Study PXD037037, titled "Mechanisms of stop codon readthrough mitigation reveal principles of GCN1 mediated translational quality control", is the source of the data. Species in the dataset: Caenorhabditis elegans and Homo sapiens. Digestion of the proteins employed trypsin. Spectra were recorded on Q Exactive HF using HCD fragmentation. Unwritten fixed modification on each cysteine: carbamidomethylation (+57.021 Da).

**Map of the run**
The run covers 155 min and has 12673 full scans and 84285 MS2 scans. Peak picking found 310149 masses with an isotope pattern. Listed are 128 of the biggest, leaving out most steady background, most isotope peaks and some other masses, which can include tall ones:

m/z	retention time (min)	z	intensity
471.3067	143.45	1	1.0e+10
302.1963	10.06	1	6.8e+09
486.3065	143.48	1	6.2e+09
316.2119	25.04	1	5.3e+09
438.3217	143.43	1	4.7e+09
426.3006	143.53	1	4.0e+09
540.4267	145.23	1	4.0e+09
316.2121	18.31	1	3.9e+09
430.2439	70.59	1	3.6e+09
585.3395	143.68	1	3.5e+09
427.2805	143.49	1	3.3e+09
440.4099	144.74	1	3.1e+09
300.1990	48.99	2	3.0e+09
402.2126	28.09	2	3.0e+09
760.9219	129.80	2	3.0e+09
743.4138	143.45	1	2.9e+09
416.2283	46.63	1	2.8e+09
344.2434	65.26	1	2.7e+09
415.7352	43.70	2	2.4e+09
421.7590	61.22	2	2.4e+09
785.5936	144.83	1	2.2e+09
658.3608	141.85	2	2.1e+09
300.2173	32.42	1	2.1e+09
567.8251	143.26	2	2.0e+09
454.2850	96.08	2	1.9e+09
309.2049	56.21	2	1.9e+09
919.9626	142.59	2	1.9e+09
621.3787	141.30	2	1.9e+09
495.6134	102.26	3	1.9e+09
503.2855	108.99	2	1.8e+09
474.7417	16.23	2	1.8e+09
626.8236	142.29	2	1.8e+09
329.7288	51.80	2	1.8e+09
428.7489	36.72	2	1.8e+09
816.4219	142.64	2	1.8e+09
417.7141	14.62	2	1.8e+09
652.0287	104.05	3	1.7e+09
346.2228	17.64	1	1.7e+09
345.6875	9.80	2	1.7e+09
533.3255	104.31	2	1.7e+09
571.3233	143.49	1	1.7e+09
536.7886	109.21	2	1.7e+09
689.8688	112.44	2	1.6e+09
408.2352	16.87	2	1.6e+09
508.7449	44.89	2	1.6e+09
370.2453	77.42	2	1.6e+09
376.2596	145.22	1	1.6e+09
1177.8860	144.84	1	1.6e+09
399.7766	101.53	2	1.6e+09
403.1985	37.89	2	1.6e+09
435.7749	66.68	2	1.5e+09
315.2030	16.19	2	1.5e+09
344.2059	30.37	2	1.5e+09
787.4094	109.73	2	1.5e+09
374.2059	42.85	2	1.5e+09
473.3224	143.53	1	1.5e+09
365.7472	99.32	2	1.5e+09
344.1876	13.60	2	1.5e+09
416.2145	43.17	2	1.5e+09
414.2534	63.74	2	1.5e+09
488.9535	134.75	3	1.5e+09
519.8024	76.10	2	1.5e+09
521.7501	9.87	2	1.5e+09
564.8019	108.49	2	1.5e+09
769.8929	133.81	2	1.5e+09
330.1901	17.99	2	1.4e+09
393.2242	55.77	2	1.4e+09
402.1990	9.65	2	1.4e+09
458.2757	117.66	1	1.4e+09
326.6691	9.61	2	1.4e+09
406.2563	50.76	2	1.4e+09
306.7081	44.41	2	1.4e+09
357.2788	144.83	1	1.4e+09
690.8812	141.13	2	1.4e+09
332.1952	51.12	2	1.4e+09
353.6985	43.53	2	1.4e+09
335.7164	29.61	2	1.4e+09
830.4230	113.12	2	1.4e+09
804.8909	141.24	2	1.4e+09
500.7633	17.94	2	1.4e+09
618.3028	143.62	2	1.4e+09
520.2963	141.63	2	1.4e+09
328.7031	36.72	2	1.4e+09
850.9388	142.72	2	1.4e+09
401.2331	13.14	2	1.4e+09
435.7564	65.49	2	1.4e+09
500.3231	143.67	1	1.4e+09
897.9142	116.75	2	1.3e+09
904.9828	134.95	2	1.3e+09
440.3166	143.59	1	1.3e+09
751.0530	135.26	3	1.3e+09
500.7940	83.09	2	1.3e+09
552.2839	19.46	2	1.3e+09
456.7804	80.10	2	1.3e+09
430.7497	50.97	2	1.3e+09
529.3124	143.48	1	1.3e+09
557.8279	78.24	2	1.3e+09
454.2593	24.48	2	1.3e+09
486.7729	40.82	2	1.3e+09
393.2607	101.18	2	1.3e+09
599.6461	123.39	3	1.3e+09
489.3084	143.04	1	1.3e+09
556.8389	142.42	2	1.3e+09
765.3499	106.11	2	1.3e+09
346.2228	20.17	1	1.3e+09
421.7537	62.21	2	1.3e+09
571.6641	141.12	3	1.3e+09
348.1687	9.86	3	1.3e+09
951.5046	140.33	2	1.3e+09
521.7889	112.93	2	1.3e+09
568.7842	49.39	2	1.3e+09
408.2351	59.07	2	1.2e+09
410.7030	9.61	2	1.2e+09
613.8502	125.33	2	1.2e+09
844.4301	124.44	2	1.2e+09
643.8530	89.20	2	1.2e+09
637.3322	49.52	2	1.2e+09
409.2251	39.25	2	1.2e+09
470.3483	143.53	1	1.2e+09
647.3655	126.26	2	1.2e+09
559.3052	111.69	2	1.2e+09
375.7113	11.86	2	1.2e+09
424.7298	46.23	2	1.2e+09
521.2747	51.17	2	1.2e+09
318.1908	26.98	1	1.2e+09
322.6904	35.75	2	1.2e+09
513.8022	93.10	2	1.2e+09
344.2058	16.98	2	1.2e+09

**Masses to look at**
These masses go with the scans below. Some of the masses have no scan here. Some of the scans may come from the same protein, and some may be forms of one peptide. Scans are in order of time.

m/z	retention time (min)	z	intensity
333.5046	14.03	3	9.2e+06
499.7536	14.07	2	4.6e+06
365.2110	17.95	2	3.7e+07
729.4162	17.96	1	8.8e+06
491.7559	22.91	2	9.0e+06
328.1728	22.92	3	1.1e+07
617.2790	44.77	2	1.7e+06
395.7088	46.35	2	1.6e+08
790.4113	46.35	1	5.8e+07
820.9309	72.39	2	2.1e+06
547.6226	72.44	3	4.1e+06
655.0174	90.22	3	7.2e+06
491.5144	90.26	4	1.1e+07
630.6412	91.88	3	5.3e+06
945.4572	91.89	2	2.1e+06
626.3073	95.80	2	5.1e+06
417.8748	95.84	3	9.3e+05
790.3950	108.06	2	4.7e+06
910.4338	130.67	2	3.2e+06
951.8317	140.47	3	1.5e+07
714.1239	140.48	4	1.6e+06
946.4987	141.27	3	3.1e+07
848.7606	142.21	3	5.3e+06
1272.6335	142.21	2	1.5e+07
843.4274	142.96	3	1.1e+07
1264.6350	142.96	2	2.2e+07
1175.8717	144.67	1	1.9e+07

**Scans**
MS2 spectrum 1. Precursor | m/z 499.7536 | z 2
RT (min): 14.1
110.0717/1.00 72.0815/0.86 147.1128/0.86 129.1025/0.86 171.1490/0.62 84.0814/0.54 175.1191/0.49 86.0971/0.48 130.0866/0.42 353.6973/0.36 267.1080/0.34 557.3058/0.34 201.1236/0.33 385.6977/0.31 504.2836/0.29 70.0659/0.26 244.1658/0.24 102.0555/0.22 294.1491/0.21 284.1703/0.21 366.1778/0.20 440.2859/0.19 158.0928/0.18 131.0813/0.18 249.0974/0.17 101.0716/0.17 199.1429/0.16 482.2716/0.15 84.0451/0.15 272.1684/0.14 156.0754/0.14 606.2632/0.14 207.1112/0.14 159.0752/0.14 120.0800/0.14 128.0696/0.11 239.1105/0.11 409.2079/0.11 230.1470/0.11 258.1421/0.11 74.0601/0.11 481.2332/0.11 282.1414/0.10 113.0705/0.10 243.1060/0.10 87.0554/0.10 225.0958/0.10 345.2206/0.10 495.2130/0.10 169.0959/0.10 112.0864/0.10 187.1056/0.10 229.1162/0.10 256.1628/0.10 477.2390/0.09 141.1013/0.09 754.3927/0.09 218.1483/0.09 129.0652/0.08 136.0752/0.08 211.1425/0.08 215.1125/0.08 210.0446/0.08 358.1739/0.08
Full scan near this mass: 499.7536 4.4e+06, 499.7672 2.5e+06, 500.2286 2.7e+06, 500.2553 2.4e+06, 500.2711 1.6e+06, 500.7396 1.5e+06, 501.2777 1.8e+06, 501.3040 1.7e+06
Fragment assignments: 147.1128 = y1, 294.1491 = y2, 504.2836 = y4, 385.6977 = y6++, 229.1162 = b2, 366.1778 = b3, 495.2130 = b4, 129.1025 = y1-H2O, 130.0866 = y1-NH3, 440.2859 = y4-CH4SO, 353.6973 = y6-CH4SO++, 239.1105 = b4-H2O++, 201.1236 = a2, 70.0659 = P immonium, 72.0815 = V immonium, 84.0451 = E-H2O immonium, 84.0814 = K-NH3 immonium, 86.0971 = L/I immonium, 102.0555 = E immonium, 110.0717 = H immonium
Sequence: VEHEPIM(+15.99)K
Certainty: near certain, 98%
Other candidates: none
Source protein: Mitochondrial import inner membrane translocase subunit Tim21 (CELE_F32A11.1, O62198)

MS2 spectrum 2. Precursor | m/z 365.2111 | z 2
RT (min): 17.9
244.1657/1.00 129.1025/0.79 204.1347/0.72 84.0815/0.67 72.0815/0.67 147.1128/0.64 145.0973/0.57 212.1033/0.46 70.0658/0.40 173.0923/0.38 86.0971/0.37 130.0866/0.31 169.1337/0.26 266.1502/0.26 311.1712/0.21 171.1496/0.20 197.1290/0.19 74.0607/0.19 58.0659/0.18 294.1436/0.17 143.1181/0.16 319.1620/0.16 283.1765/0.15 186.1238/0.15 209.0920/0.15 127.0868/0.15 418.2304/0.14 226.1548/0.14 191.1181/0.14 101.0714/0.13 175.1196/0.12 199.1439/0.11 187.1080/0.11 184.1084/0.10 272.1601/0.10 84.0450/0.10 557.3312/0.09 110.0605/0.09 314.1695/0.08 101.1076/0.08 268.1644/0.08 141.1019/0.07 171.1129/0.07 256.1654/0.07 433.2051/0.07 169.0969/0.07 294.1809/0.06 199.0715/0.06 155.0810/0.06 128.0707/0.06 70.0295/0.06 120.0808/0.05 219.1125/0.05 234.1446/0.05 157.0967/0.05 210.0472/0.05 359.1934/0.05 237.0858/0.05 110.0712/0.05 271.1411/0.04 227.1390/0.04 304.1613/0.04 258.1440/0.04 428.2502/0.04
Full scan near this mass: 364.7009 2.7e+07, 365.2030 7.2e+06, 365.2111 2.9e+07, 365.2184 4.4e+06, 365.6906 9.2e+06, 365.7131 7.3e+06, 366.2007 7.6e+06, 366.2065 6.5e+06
Fragment assignments: 147.1128 = y1, 244.1657 = y2, 359.1934 = y3, 557.3312 = y5, 173.0923 = b2, 272.1601 = b3, 129.1025 = y1-H2O, 130.0866 = y1-NH3, 226.1548 = y2-H2O, 227.1390 = y2-NH3, 155.0810 = b2-H2O, 74.0607 = a1, 145.0973 = a2, 314.1695 = int(VVD), 70.0658 = P immonium, 72.0815 = V immonium, 84.0815 = K-NH3 immonium, 101.1076 = K immonium
Sequence: TAVVDPK
Certainty: near certain, 98%
Other candidates: none
Source protein: COP9/Signalosome and eIF3 complex-shared subunit 1 (cif-1, Q94261)

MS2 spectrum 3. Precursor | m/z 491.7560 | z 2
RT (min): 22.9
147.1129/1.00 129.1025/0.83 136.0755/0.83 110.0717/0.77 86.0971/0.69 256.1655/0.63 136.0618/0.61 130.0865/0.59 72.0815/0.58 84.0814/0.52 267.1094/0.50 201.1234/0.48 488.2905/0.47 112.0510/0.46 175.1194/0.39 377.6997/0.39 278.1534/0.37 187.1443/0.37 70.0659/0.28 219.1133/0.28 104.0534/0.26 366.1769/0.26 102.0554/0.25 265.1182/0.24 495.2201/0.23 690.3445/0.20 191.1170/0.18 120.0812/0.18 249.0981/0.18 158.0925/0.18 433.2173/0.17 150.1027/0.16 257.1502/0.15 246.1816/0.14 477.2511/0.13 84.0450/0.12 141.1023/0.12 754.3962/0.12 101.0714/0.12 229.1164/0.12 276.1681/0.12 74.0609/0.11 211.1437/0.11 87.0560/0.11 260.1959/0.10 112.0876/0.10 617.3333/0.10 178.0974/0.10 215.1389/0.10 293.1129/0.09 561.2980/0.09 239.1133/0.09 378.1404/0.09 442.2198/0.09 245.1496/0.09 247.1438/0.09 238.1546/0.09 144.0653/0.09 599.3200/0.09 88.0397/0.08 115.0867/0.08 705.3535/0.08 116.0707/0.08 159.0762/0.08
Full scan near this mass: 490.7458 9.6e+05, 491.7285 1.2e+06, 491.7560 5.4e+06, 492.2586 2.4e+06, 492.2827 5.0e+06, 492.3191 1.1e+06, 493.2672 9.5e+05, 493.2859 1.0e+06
Against scan 1, this peptide measures about 16.00 Da lighter. Shared peaks include scan 1's b2, b3, b4 and y1. Shifted by that mass, divided by the ion's charge: scan 1's y2 to 278.1534, y4 to 488.2905, y6++ to 377.6997.
Fragment assignments: 147.1129 = y1, 278.1534 = y2, 488.2905 = y4, 617.3333 = y5, 754.3962 = y6, 377.6997 = y6++, 442.2198 = y7++, 229.1164 = b2, 366.1769 = b3, 495.2201 = b4, 705.3535 = b6, 129.1025 = y1-H2O, 130.0865 = y1-NH3, 599.3200 = y5-H2O, 433.2173 = y7-H2O++, 201.1234 = a2, 211.1437 = int(PI), 239.1133 = int(EH-CO), 249.0981 = int(EH-H2O), 267.1094 = int(EH), 70.0659 = P immonium, 72.0815 = V immonium, 84.0450 = E-H2O immonium, 84.0814 = K-NH3 immonium, 86.0971 = L/I immonium, 102.0554 = E immonium, 104.0534 = M immonium, 110.0717 = H immonium
Sequence: VEHEPIMK
Certainty: near certain, 99%
Other candidates: none
Source protein: Mitochondrial import inner membrane translocase subunit Tim21 (CELE_F32A11.1, O62198)

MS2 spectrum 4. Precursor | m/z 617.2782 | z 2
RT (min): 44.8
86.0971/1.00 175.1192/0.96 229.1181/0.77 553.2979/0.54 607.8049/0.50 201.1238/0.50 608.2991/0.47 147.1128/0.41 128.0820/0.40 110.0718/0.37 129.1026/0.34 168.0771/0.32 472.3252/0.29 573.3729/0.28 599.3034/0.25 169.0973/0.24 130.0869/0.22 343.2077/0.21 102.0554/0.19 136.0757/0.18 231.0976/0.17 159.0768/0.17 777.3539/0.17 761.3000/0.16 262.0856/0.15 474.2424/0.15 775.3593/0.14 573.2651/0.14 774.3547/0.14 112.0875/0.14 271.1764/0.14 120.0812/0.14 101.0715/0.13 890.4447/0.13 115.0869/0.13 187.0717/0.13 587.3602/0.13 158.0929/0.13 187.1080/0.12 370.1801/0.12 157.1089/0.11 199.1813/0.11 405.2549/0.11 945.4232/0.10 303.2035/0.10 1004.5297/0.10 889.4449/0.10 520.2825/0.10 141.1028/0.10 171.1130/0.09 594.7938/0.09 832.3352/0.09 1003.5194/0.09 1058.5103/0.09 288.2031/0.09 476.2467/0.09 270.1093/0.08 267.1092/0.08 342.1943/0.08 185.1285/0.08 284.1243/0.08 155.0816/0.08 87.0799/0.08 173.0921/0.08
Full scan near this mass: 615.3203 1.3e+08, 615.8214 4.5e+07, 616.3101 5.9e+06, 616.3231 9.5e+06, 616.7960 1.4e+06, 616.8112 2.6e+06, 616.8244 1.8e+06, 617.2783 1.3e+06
Fragment assignments: 147.1128 = y1, 303.2035 = y3, 129.1026 = y1-H2O, 130.0869 = y1-NH3, 187.1080 = a2, 86.0971 = L/I immonium, 102.0554 = E immonium
Sequence: VDDDDEEIGVK
Certainty: toss-up, 60%
Other candidates: none
Source protein: NUC153 domain-containing protein (CELE_F58B3.4, Q20969), if the peptide is right

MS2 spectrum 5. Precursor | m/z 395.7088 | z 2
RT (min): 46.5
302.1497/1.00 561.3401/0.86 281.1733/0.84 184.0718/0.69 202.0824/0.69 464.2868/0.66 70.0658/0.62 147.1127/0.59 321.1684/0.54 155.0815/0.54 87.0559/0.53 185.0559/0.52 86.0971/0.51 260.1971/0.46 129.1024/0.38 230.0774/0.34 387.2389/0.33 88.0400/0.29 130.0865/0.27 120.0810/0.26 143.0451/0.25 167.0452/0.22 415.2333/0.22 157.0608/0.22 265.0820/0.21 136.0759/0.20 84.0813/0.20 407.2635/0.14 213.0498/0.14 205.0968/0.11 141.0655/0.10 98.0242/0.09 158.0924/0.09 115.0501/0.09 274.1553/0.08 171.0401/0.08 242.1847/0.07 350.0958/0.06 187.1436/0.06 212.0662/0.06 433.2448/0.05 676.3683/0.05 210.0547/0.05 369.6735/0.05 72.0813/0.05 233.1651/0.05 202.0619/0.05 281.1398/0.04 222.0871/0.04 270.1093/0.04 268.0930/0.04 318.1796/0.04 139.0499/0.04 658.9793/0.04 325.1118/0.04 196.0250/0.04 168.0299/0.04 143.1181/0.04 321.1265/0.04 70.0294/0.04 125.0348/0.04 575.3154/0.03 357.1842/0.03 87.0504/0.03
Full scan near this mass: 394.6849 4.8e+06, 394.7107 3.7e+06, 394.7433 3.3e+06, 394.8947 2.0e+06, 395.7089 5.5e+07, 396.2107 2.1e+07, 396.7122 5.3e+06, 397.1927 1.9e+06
Fragment assignments: 147.1127 = y1, 260.1971 = y2, 407.2635 = y3, 464.2868 = y4, 561.3401 = y5, 281.1733 = y5++, 676.3683 = y6, 230.0774 = b2, 129.1024 = y1-H2O, 130.0865 = y1-NH3, 242.1847 = y2-H2O, 212.0662 = b2-H2O, 213.0498 = b2-NH3, 87.0559 = a1, 202.0824 = a2, 155.0815 = int(PG), 205.0968 = int(GF), 270.1093 = int(DPG), 302.1497 = int(PGF), 318.1796 = int(GFL), 415.2333 = int(PGFL), 70.0658 = P immonium, 84.0813 = K-NH3 immonium, 86.0971 = L/I immonium, 88.0400 = D immonium, 120.0810 = F immonium
Sequence: NDPGFLK
Certainty: near certain, 99%
Other candidates: none
Source protein: Mitochondrial prohibitin complex protein 2 (phb-2, P50093)

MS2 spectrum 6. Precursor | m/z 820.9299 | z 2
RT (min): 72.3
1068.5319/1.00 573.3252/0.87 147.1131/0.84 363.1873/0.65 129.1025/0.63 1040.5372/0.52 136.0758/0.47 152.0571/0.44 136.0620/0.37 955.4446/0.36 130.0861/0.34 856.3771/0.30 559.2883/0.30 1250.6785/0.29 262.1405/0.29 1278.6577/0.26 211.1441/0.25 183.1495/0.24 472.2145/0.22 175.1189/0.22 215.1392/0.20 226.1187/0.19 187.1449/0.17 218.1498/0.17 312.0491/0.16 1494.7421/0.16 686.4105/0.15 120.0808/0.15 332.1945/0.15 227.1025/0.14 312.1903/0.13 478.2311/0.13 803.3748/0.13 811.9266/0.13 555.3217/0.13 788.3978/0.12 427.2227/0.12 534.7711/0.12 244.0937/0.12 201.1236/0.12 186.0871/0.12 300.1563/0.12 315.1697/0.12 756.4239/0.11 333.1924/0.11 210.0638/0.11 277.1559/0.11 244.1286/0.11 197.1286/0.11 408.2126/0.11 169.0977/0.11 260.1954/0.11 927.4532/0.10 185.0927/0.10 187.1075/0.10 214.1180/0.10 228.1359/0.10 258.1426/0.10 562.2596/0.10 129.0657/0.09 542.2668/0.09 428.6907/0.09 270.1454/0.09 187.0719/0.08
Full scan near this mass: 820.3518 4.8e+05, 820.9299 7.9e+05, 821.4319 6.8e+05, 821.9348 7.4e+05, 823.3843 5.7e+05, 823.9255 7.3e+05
Fragment assignments: 147.1131 = y1, 262.1405 = y2, 363.1873 = y3, 573.3252 = y5, 686.4105 = y6, 472.2145 = b4, 856.3771 = b8, 428.6907 = b8++, 955.4446 = b9, 478.2311 = b9++, 1068.5319 = b10, 534.7711 = b10++, 1278.6577 = b12, 1494.7421 = b14, 129.1025 = y1-H2O, 130.0861 = y1-NH3, 244.1286 = y2-H2O, 555.3217 = y5-H2O, 927.4532 = a9, 1040.5372 = a10, 1250.6785 = a12, 811.9266 = prec-H2O++, 183.1495 = int(LP-CO), 187.0719 = int(GE), 187.1449 = int(IT-CO), 197.1286 = int(IT-H2O), 211.1441 = int(LP), 215.1392 = int(IT), 227.1025 = int(EP), 312.1903 = int(PIT)
Sequence: GREEPTGEVLPITDK
Certainty: very likely, 95%
Other candidates: none
Source protein: U5 small nuclear ribonucleoprotein 200 kDa helicase (snrp-200, Q9U2G0)

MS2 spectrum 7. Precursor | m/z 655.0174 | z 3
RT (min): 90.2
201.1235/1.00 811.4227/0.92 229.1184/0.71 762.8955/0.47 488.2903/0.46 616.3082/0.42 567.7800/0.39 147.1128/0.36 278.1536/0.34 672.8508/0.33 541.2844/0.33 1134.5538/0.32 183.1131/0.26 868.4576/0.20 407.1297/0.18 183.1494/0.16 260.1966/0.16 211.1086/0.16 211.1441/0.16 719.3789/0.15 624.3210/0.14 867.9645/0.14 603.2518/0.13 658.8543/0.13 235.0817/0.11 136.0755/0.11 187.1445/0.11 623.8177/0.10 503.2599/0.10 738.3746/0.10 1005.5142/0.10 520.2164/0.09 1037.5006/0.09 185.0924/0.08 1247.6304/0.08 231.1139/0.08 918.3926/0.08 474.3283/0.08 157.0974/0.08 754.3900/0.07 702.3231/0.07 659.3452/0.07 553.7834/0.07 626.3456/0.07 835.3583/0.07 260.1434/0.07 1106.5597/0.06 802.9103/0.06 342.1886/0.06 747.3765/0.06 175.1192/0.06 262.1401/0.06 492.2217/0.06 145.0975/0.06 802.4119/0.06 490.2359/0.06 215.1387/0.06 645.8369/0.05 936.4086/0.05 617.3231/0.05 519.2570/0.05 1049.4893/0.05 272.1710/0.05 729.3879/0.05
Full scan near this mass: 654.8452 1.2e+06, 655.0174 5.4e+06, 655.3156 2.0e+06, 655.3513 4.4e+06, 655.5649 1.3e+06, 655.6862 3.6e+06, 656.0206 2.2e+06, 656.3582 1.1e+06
Compared with scan 3, this peptide measures about 980.53 Da heavier. Shared peaks include scan 3's y1, y2, y4 and y6. Moved by the same mass, divided by the ion's charge: that scan's y6++ to 867.9645 (y15++ here).
Fragment assignments: 147.1128 = y1, 278.1536 = y2, 488.2903 = y4, 754.3900 = y6, 626.3456 = y10++, 719.3789 = y12++, 762.8955 = y13++, 811.4227 = y14++, 541.2844 = y14+++, 867.9645 = y15++, 229.1184 = b2, 738.3746 = b13++, 260.1434 = y2-H2O, 802.4119 = y14-H2O++, 802.9103 = y14-NH3++, 211.1086 = b2-H2O, 201.1235 = a2, 157.0974 = int(PS-CO), 183.1494 = int(LP-CO), 185.0924 = int(PS), 211.1441 = int(LP)
Sequence: EVLPSGELRVEHEPIMK
Certainty: near certain, 99%
Other candidates: none
Source protein: Mitochondrial import inner membrane translocase subunit Tim21 (CELE_F32A11.1, O62198)

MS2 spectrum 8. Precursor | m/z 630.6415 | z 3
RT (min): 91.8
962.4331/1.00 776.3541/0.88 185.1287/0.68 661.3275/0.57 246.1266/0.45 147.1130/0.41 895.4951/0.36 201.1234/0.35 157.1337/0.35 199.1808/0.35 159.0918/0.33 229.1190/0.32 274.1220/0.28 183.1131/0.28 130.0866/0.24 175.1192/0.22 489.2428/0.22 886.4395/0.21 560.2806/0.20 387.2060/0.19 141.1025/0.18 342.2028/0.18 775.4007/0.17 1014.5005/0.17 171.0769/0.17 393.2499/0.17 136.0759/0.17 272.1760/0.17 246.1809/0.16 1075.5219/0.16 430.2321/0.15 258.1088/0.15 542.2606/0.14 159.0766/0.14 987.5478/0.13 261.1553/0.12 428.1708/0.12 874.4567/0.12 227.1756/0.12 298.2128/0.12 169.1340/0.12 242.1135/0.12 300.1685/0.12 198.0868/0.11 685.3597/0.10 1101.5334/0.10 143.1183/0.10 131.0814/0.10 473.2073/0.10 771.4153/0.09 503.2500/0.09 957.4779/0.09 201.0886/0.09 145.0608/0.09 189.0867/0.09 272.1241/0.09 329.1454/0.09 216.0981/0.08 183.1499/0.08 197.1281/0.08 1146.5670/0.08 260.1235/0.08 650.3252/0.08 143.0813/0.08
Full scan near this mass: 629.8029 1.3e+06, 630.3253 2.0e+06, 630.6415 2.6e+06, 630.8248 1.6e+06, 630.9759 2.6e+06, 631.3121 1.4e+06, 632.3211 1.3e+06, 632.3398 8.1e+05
Fragment assignments: 147.1130 = y1, 246.1809 = y2, 393.2499 = y3, 197.1281 = y3++, 685.3597 = y5, 895.4951 = y7, 229.1190 = b2, 130.0866 = y1-NH3, 201.1234 = a2, 136.0759 = Y immonium
Sequence: LDTNGDNQHPIYEFVK
Certainty: very likely, 90%
Other candidates: none
Source protein: Glutathione peroxidase (gpx-5, Q93204)

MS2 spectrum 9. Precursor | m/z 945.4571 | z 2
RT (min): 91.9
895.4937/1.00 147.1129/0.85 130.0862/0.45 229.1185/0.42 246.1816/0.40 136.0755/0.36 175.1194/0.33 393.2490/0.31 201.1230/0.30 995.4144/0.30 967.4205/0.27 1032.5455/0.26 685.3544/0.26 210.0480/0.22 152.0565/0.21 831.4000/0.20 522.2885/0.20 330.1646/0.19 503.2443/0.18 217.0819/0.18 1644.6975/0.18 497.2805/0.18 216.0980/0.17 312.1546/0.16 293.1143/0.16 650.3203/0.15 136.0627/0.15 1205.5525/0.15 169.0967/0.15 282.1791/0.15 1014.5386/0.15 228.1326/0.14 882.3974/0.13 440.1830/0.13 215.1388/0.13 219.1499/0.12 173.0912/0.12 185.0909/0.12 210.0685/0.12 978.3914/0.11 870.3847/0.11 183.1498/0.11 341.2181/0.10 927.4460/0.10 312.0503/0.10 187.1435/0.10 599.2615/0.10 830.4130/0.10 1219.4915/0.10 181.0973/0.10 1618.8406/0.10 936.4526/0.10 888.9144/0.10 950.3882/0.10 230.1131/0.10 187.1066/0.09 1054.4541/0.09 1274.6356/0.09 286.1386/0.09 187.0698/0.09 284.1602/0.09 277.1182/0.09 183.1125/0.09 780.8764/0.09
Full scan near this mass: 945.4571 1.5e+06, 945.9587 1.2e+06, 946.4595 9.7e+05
Same neutral mass as scan 8, in a different charge state and at about the same time. The peaks in common include that scan's b2, y1, y2, y3, y5 and y7.
Fragment assignments: 147.1129 = y1, 246.1816 = y2, 393.2490 = y3, 522.2885 = y4, 685.3544 = y5, 895.4937 = y7, 1032.5455 = y8, 1274.6356 = y10, 780.8764 = y13++, 831.4000 = y14++, 888.9144 = y15++, 229.1185 = b2, 330.1646 = b3, 995.4144 = b9, 1205.5525 = b11, 130.0862 = y1-NH3, 1014.5386 = y8-H2O, 312.1546 = b3-H2O, 978.3914 = b9-NH3, 201.1230 = a2, 967.4205 = a9, 936.4526 = prec-H2O++, 216.0980 = int(TN), 217.0819 = int(DT), 277.1182 = int(EF), 293.1143 = int(YE), 440.1830 = int(YEF), 650.3203 = int(PIYEF), 136.0755 = Y immonium
Sequence: LDTNGDNQHPIYEFVK
Certainty: near certain, 99%
Other candidates: none
Source protein: Glutathione peroxidase (gpx-5, Q93204)

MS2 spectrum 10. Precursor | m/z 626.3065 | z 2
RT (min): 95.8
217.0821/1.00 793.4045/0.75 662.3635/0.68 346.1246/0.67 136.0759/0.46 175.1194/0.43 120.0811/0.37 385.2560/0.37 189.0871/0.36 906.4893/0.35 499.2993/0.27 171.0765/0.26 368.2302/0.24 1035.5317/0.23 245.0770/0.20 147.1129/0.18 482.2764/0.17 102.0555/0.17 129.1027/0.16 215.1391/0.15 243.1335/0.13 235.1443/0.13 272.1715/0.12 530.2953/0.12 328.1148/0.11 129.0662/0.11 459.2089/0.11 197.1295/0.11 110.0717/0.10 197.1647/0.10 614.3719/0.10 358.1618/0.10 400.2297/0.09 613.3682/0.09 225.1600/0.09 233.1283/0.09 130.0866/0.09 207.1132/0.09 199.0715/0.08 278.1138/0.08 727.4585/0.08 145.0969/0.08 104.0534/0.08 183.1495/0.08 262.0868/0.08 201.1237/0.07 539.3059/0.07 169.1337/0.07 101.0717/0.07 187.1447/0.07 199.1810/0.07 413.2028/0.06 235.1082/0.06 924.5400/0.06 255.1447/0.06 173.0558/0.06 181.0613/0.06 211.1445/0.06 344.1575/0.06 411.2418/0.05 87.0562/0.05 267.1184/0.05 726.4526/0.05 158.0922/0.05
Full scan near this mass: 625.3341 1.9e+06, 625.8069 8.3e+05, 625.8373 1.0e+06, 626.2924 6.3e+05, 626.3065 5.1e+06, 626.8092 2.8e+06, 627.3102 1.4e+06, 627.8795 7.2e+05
Fragment assignments: 175.1194 = y1, 385.2560 = y3, 499.2993 = y4, 662.3635 = y5, 793.4045 = y6, 906.4893 = y7, 1035.5317 = y8, 217.0821 = b2, 346.1246 = b3, 459.2089 = b4, 158.0922 = y1-NH3, 368.2302 = y3-NH3, 482.2764 = y4-NH3, 199.0715 = b2-H2O, 328.1148 = b3-H2O, 189.0871 = a2, 183.1495 = int(PI-CO), 211.1445 = int(PI), 215.1391 = int(EL-CO), 243.1335 = int(EL), 245.0770 = int(DE), 278.1138 = int(YN), 358.1618 = int(DEL), 87.0562 = N immonium, 102.0555 = E immonium, 104.0534 = M immonium, 136.0759 = Y immonium
Sequence: TDELMYNPIR
Certainty: near certain, 99%
Other candidates: none
Source protein: Glutathione peroxidase (gpx-5, Q93204)

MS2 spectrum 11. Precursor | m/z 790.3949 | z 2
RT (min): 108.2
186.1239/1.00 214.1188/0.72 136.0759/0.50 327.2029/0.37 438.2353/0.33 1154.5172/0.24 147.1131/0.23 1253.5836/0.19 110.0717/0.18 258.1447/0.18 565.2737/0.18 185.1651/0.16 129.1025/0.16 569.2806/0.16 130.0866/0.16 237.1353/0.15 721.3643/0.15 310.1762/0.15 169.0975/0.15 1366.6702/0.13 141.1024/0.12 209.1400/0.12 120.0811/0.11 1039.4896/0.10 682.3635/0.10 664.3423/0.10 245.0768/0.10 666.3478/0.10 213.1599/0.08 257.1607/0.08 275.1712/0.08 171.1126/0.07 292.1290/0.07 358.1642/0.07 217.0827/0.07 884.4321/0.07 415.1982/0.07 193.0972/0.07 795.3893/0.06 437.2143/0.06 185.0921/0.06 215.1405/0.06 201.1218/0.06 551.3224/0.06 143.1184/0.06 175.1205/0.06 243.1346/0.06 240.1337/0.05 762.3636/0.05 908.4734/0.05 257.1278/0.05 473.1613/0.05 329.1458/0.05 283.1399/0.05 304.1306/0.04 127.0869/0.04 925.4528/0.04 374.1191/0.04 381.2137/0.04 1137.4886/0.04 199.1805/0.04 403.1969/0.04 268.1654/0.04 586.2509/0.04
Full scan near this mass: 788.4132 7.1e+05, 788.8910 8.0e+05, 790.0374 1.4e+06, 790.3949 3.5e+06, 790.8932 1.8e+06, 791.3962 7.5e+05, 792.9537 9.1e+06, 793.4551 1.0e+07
Fragment assignments: 147.1131 = y1, 310.1762 = y2, 381.2137 = y3, 438.2353 = y4, 569.2806 = y5, 682.3635 = y6, 925.4528 = y8, 1039.4896 = y9, 1154.5172 = y10, 1253.5836 = y11, 1366.6702 = y12, 214.1188 = b2, 327.2029 = b3, 129.1025 = y1-H2O, 130.0866 = y1-NH3, 1137.4886 = y10-NH3, 186.1239 = a2, 185.1651 = int(VL-CO), 213.1599 = int(VL), 215.1405 = int(EL-CO), 243.1346 = int(EL), 292.1290 = int(GAY), 329.1458 = int(VDN), 473.1613 = int(DNNE), 136.0759 = Y immonium
Sequence: NVLVDNNELMGAYK
Certainty: near certain, 99%
Other candidates: none
Source protein: U5 small nuclear ribonucleoprotein 200 kDa helicase (snrp-200, Q9U2G0)

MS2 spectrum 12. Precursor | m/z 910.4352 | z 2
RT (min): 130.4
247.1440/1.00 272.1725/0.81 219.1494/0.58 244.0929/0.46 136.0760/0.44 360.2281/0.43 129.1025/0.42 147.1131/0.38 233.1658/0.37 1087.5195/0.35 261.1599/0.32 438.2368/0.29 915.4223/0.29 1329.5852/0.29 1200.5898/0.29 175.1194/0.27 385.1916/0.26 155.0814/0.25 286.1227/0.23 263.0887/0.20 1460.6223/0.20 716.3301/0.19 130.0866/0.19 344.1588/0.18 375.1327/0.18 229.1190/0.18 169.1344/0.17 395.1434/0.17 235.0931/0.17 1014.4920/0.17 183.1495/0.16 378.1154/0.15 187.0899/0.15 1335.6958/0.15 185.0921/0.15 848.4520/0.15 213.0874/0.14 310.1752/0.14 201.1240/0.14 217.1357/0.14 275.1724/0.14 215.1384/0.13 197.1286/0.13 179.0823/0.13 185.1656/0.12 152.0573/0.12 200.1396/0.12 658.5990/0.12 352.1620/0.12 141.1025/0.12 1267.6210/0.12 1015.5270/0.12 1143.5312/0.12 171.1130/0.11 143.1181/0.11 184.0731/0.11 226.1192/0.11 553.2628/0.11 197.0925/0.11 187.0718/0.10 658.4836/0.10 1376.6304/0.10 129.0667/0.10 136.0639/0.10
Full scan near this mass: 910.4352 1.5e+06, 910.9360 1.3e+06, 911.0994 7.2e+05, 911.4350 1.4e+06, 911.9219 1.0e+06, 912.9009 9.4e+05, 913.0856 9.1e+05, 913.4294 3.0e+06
Fragment assignments: 147.1131 = y1, 310.1752 = y2, 438.2368 = y4, 553.2628 = y5, 716.3301 = y6, 915.4223 = y8, 1014.4920 = y9, 1143.5312 = y10, 1329.5852 = y12, 1460.6223 = y13, 247.1440 = b2, 360.2281 = b3, 1267.6210 = b11, 129.1025 = y1-H2O, 130.0866 = y1-NH3, 1087.5195 = b10-NH3, 219.1494 = a2, 244.0929 = int(DGA), 136.0760 = Y immonium
Sequence: VFLMGEEVAQYDGAYK
Certainty: near certain, 99%
Other candidates: none
Source protein: Pyruvate dehydrogenase E1 component subunit beta, mitochondrial (pdhb-1, O44451)

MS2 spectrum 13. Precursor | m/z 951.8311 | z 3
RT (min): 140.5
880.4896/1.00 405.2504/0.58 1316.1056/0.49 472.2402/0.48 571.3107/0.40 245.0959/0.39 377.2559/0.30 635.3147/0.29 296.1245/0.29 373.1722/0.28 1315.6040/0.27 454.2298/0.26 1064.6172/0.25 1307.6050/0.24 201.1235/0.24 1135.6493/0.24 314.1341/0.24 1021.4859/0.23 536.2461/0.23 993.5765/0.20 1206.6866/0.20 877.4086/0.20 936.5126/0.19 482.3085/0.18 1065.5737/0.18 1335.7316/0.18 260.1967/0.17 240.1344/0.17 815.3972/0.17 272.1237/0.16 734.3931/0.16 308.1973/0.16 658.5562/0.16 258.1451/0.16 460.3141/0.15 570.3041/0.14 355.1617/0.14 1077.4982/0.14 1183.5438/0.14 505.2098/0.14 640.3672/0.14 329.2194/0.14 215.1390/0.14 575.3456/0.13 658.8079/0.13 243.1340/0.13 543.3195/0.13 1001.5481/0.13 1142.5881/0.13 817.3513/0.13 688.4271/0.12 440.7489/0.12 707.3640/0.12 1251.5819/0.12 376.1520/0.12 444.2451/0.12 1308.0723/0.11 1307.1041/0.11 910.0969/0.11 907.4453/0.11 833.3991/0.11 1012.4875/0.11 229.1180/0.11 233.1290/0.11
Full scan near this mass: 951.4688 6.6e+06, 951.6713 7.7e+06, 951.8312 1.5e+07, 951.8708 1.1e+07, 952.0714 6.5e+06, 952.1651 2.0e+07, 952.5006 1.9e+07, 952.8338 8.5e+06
Fragment assignments: 482.3085 = y4, 880.4896 = y8, 440.7489 = y8++, 993.5765 = y9, 1064.6172 = y10, 1135.6493 = y11, 1206.6866 = y12, 1335.7316 = y13, 201.1235 = b2, 258.1451 = b3, 472.2402 = b5, 571.3107 = b6, 815.3972 = b8, 240.1344 = b3-H2O, 454.2298 = b5-H2O, 444.2451 = a5, 272.1237 = int(GVD), 373.1722 = int(TGVD), 505.2098 = int(PM(+15.99)PY), 536.2461 = int(PTAEH), 635.3147 = int(PTAEHV)
Sequence: VTGVDVPM(+15.99)PYTQTLEAAALPTAEHVVK
Certainty: very likely, 90%
Other candidates: none
Source protein: Pyruvate dehydrogenase E1 component subunit beta, mitochondrial (pdhb-1, O44451)

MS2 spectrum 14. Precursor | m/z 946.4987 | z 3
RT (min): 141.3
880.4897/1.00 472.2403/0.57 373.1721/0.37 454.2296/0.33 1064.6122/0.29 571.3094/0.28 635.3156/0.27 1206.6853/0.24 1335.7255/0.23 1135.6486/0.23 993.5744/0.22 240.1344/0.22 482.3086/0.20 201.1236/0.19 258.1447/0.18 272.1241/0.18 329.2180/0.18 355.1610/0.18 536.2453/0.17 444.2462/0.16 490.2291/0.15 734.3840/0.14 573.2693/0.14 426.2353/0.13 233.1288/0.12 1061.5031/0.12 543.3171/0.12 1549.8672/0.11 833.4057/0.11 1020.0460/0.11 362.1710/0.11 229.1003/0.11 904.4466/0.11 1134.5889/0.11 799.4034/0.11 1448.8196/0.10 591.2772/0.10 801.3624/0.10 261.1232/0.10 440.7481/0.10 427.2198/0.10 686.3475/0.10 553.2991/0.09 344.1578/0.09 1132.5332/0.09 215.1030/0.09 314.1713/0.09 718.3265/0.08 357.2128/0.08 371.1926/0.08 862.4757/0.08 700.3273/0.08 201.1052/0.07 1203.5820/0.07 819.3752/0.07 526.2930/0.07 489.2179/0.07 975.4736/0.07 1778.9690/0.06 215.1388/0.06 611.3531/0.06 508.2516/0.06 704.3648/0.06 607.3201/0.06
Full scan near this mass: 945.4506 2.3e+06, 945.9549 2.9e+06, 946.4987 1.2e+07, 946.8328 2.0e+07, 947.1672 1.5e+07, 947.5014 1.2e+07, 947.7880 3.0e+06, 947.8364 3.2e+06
Against scan 13, this peptide measures about 16.00 Da lighter. Shared peaks include scan 13's y4, y8, y8++, y9, y10, y11, y12 and y13. Shifted by that mass: that scan's b8 to 799.4034.
Fragment assignments: 482.3086 = y4, 611.3531 = y5, 880.4897 = y8, 440.7481 = y8++, 993.5744 = y9, 1064.6122 = y10, 1135.6486 = y11, 1206.6853 = y12, 1335.7255 = y13, 1448.8196 = y14, 1549.8672 = y15, 1778.9690 = y17, 1020.0460 = y19++, 201.1236 = b2, 258.1447 = b3, 357.2128 = b4, 472.2403 = b5, 571.3094 = b6, 799.4034 = b8, 862.4757 = y8-H2O, 240.1344 = b3-H2O, 454.2296 = b5-H2O, 553.2991 = b6-H2O, 329.2180 = a4, 444.2462 = a5, 543.3171 = a6, 201.1052 = int(PM-CO), 215.1030 = int(VD), 215.1388 = int(TL), 229.1003 = int(PM), 233.1288 = int(PY-CO), 261.1232 = int(PY), 272.1241 = int(GVD), 314.1713 = int(VDV), 362.1710 = int(PYT), 371.1926 = int(GVDV), 373.1721 = int(TGVD), 489.2179 = int(PMPY), 490.2291 = int(PYTQ), 536.2453 = int(PTAEH), 591.2772 = int(PYTQT), 635.3156 = int(PTAEHV), 704.3648 = int(PYTQTL), 718.3265 = int(PMPYTQ)
Sequence: VTGVDVPMPYTQTLEAAALPTAEHVVK
Certainty: near certain, 99%
Other candidates: none
Source protein: Pyruvate dehydrogenase E1 component subunit beta, mitochondrial (pdhb-1, O44451)

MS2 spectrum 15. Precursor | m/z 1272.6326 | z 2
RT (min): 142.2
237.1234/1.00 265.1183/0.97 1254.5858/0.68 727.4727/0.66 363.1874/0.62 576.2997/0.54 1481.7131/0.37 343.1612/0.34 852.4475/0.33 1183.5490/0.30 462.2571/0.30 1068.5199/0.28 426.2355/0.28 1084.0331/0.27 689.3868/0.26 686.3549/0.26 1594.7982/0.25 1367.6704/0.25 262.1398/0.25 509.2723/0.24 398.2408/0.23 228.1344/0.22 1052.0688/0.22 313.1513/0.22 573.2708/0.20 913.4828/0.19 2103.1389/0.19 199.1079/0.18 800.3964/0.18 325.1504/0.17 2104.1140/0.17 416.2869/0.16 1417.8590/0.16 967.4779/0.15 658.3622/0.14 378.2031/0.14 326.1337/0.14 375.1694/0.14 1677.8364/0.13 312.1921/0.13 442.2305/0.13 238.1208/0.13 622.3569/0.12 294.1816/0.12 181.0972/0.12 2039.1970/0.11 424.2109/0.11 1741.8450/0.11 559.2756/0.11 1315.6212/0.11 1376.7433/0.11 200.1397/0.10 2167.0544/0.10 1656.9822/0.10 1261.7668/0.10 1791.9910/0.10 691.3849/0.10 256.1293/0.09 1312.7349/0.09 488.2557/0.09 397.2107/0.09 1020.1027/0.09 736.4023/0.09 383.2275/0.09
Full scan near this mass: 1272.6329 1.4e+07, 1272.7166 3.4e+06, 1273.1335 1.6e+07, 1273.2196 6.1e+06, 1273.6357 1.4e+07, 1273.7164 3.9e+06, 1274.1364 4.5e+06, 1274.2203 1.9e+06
Fragment assignments: 262.1398 = y2, 363.1874 = y3, 462.2571 = y4, 689.3868 = y6, 852.4475 = y7, 967.4779 = y8, 1068.5199 = y9, 1183.5490 = y10, 1254.5858 = y11, 1367.6704 = y12, 1481.7131 = y13, 1594.7982 = y14, 1741.8450 = y15, 2167.0544 = y20, 1084.0331 = y20++, 265.1183 = b2, 378.2031 = b3, 576.2997 = b5, 559.2756 = y5-NH3, 1677.8364 = y15-CH4SO, 237.1234 = a2, 181.0972 = int(PT-H2O), 199.1079 = int(PT), 200.1397 = int(LN-CO), 228.1344 = int(LN), 238.1208 = int(PTG-H2O), 256.1293 = int(PTG), 294.1816 = int(LPT-H2O), 312.1921 = int(LPT), 313.1513 = int(PTGG), 375.1694 = int(M(+15.99)LN), 426.2355 = int(PTGGL), 488.2557 = int(LM(+15.99)LN), 573.2708 = int(PTGGLM(+15.99))
Sequence: TYLPTGGLM(+15.99)LNIADTDYLNVTDK
Certainty: near certain, 99%
Other candidates: none
Source protein: Mitochondrial prohibitin complex protein 2 (phb-2, P50093)

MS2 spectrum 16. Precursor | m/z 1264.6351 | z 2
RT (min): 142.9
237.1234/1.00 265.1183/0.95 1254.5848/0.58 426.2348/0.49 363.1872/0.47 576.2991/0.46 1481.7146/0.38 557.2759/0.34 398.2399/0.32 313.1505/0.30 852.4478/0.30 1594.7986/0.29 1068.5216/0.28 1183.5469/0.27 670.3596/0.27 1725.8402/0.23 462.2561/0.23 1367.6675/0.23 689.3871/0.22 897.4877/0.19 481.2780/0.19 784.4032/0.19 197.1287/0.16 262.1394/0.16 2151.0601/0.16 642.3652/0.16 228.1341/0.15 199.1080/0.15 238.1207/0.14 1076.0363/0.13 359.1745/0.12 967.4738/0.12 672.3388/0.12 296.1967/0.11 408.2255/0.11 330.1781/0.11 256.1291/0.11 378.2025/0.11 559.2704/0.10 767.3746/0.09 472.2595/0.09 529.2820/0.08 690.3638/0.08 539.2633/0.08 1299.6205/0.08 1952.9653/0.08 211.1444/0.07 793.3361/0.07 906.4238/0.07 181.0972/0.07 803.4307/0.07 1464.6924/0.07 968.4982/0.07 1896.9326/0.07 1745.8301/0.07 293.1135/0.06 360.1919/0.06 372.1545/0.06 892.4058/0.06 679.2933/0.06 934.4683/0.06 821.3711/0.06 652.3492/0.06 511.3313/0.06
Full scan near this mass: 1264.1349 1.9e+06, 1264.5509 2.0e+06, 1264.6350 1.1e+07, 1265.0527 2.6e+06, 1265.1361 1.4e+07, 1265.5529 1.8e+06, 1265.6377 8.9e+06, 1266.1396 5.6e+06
Compared with scan 15, this peptide measures about 15.99 Da lighter. The peaks in common include scan 15's y7, y8, y9, y10, y11, y12, y13 and y14. Shifted by that mass, divided by the ion's charge: that scan's y15 to 1725.8402, y20 to 2151.0601, y20++ to 1076.0363.
Fragment assignments: 262.1394 = y2, 363.1872 = y3, 462.2561 = y4, 689.3871 = y6, 852.4478 = y7, 967.4738 = y8, 1068.5216 = y9, 1183.5469 = y10, 1254.5848 = y11, 1367.6675 = y12, 1481.7146 = y13, 1594.7986 = y14, 1725.8402 = y15, 2151.0601 = y20, 1076.0363 = y20++, 265.1183 = b2, 378.2025 = b3, 576.2991 = b5, 803.4307 = b8, 934.4683 = b9, 1952.9653 = b18, 559.2704 = y5-NH3, 1464.6924 = y13-NH3, 360.1919 = b3-H2O, 672.3388 = b7-H2O, 237.1234 = a2, 181.0972 = int(PT-H2O), 199.1080 = int(PT), 211.1444 = int(LP), 228.1341 = int(LN), 238.1207 = int(PTG-H2O), 256.1291 = int(PTG), 313.1505 = int(PTGG), 359.1745 = int(MLN), 426.2348 = int(PTGGL), 472.2595 = int(LMLN), 557.2759 = int(PTGGLM)
Sequence: TYLPTGGLMLNIADTDYLNVTDK
Certainty: near certain, 99%
Other candidates: none
Source protein: Mitochondrial prohibitin complex protein 2 (phb-2, P50093)

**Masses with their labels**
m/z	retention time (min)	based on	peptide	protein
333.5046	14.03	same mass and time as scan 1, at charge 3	VEHEPIM(+15.99)K	Mitochondrial import inner membrane translocase subunit Tim21 (O62198)
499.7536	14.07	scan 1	VEHEPIM(+15.99)K	Mitochondrial import inner membrane translocase subunit Tim21 (O62198)
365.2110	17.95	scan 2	TAVVDPK	cif-1
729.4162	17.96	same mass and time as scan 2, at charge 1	TAVVDPK	cif-1
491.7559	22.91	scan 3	VEHEPIMK	Mitochondrial import inner membrane translocase subunit Tim21 (O62198)
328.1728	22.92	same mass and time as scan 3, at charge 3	VEHEPIMK	Mitochondrial import inner membrane translocase subunit Tim21 (O62198)
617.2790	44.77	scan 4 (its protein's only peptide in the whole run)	VDDDDEEIGVK (uncertain)	NUC153 domain-containing protein (Q20969), if the peptide is right (rests on one peptide)
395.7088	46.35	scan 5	NDPGFLK	phb-2
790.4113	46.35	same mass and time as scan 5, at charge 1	NDPGFLK	phb-2
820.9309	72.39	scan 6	GREEPTGEVLPITDK	snrp-200
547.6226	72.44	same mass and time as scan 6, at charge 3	GREEPTGEVLPITDK	snrp-200
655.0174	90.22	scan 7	EVLPSGELRVEHEPIMK	Mitochondrial import inner membrane translocase subunit Tim21 (O62198)
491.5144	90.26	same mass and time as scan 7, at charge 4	EVLPSGELRVEHEPIMK	Mitochondrial import inner membrane translocase subunit Tim21 (O62198)
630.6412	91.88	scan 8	LDTNGDNQHPIYEFVK	gpx-5
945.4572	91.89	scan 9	LDTNGDNQHPIYEFVK	gpx-5
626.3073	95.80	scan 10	TDELMYNPIR	gpx-5
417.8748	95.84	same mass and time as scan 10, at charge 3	TDELMYNPIR	gpx-5
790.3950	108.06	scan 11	NVLVDNNELMGAYK	snrp-200
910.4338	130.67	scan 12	VFLMGEEVAQYDGAYK	pdhb-1
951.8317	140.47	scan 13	VTGVDVPM(+15.99)PYTQTLEAAALPTAEHVVK	pdhb-1
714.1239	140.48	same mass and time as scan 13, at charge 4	VTGVDVPM(+15.99)PYTQTLEAAALPTAEHVVK	pdhb-1
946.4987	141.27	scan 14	VTGVDVPMPYTQTLEAAALPTAEHVVK	pdhb-1
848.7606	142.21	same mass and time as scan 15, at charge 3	TYLPTGGLM(+15.99)LNIADTDYLNVTDK	phb-2
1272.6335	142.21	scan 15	TYLPTGGLM(+15.99)LNIADTDYLNVTDK	phb-2
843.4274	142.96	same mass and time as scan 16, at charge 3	TYLPTGGLMLNIADTDYLNVTDK	phb-2
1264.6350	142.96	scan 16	TYLPTGGLMLNIADTDYLNVTDK	phb-2
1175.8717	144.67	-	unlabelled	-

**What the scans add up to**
- Scans 1, 3 and 7: 2 peptides of Mitochondrial import inner membrane translocase subunit Tim21 (CELE_F32A11.1, O62198). These scans cover residues 89-105 of its 319 residues.
- Scans 5, 15 and 16: 2 peptides of Mitochondrial prohibitin complex protein 2 (phb-2, P50093). These scans cover residues 243-249 and 270-292 of its 294 residues.
- Scans 6 and 11: 2 peptides of U5 small nuclear ribonucleoprotein 200 kDa helicase (snrp-200, Q9U2G0). These scans cover residues 32-46 and 85-98 of its 2145 residues.
- Scans 8, 9 and 10: 2 peptides of Glutathione peroxidase (gpx-5, Q93204). These scans cover residues 139-154 and 167-176 of its 223 residues.
- Scans 12, 13 and 14: 2 peptides of Pyruvate dehydrogenase E1 component subunit beta, mitochondrial (pdhb-1, O44451). These scans cover residues 45-60 and 317-343 of its 352 residues.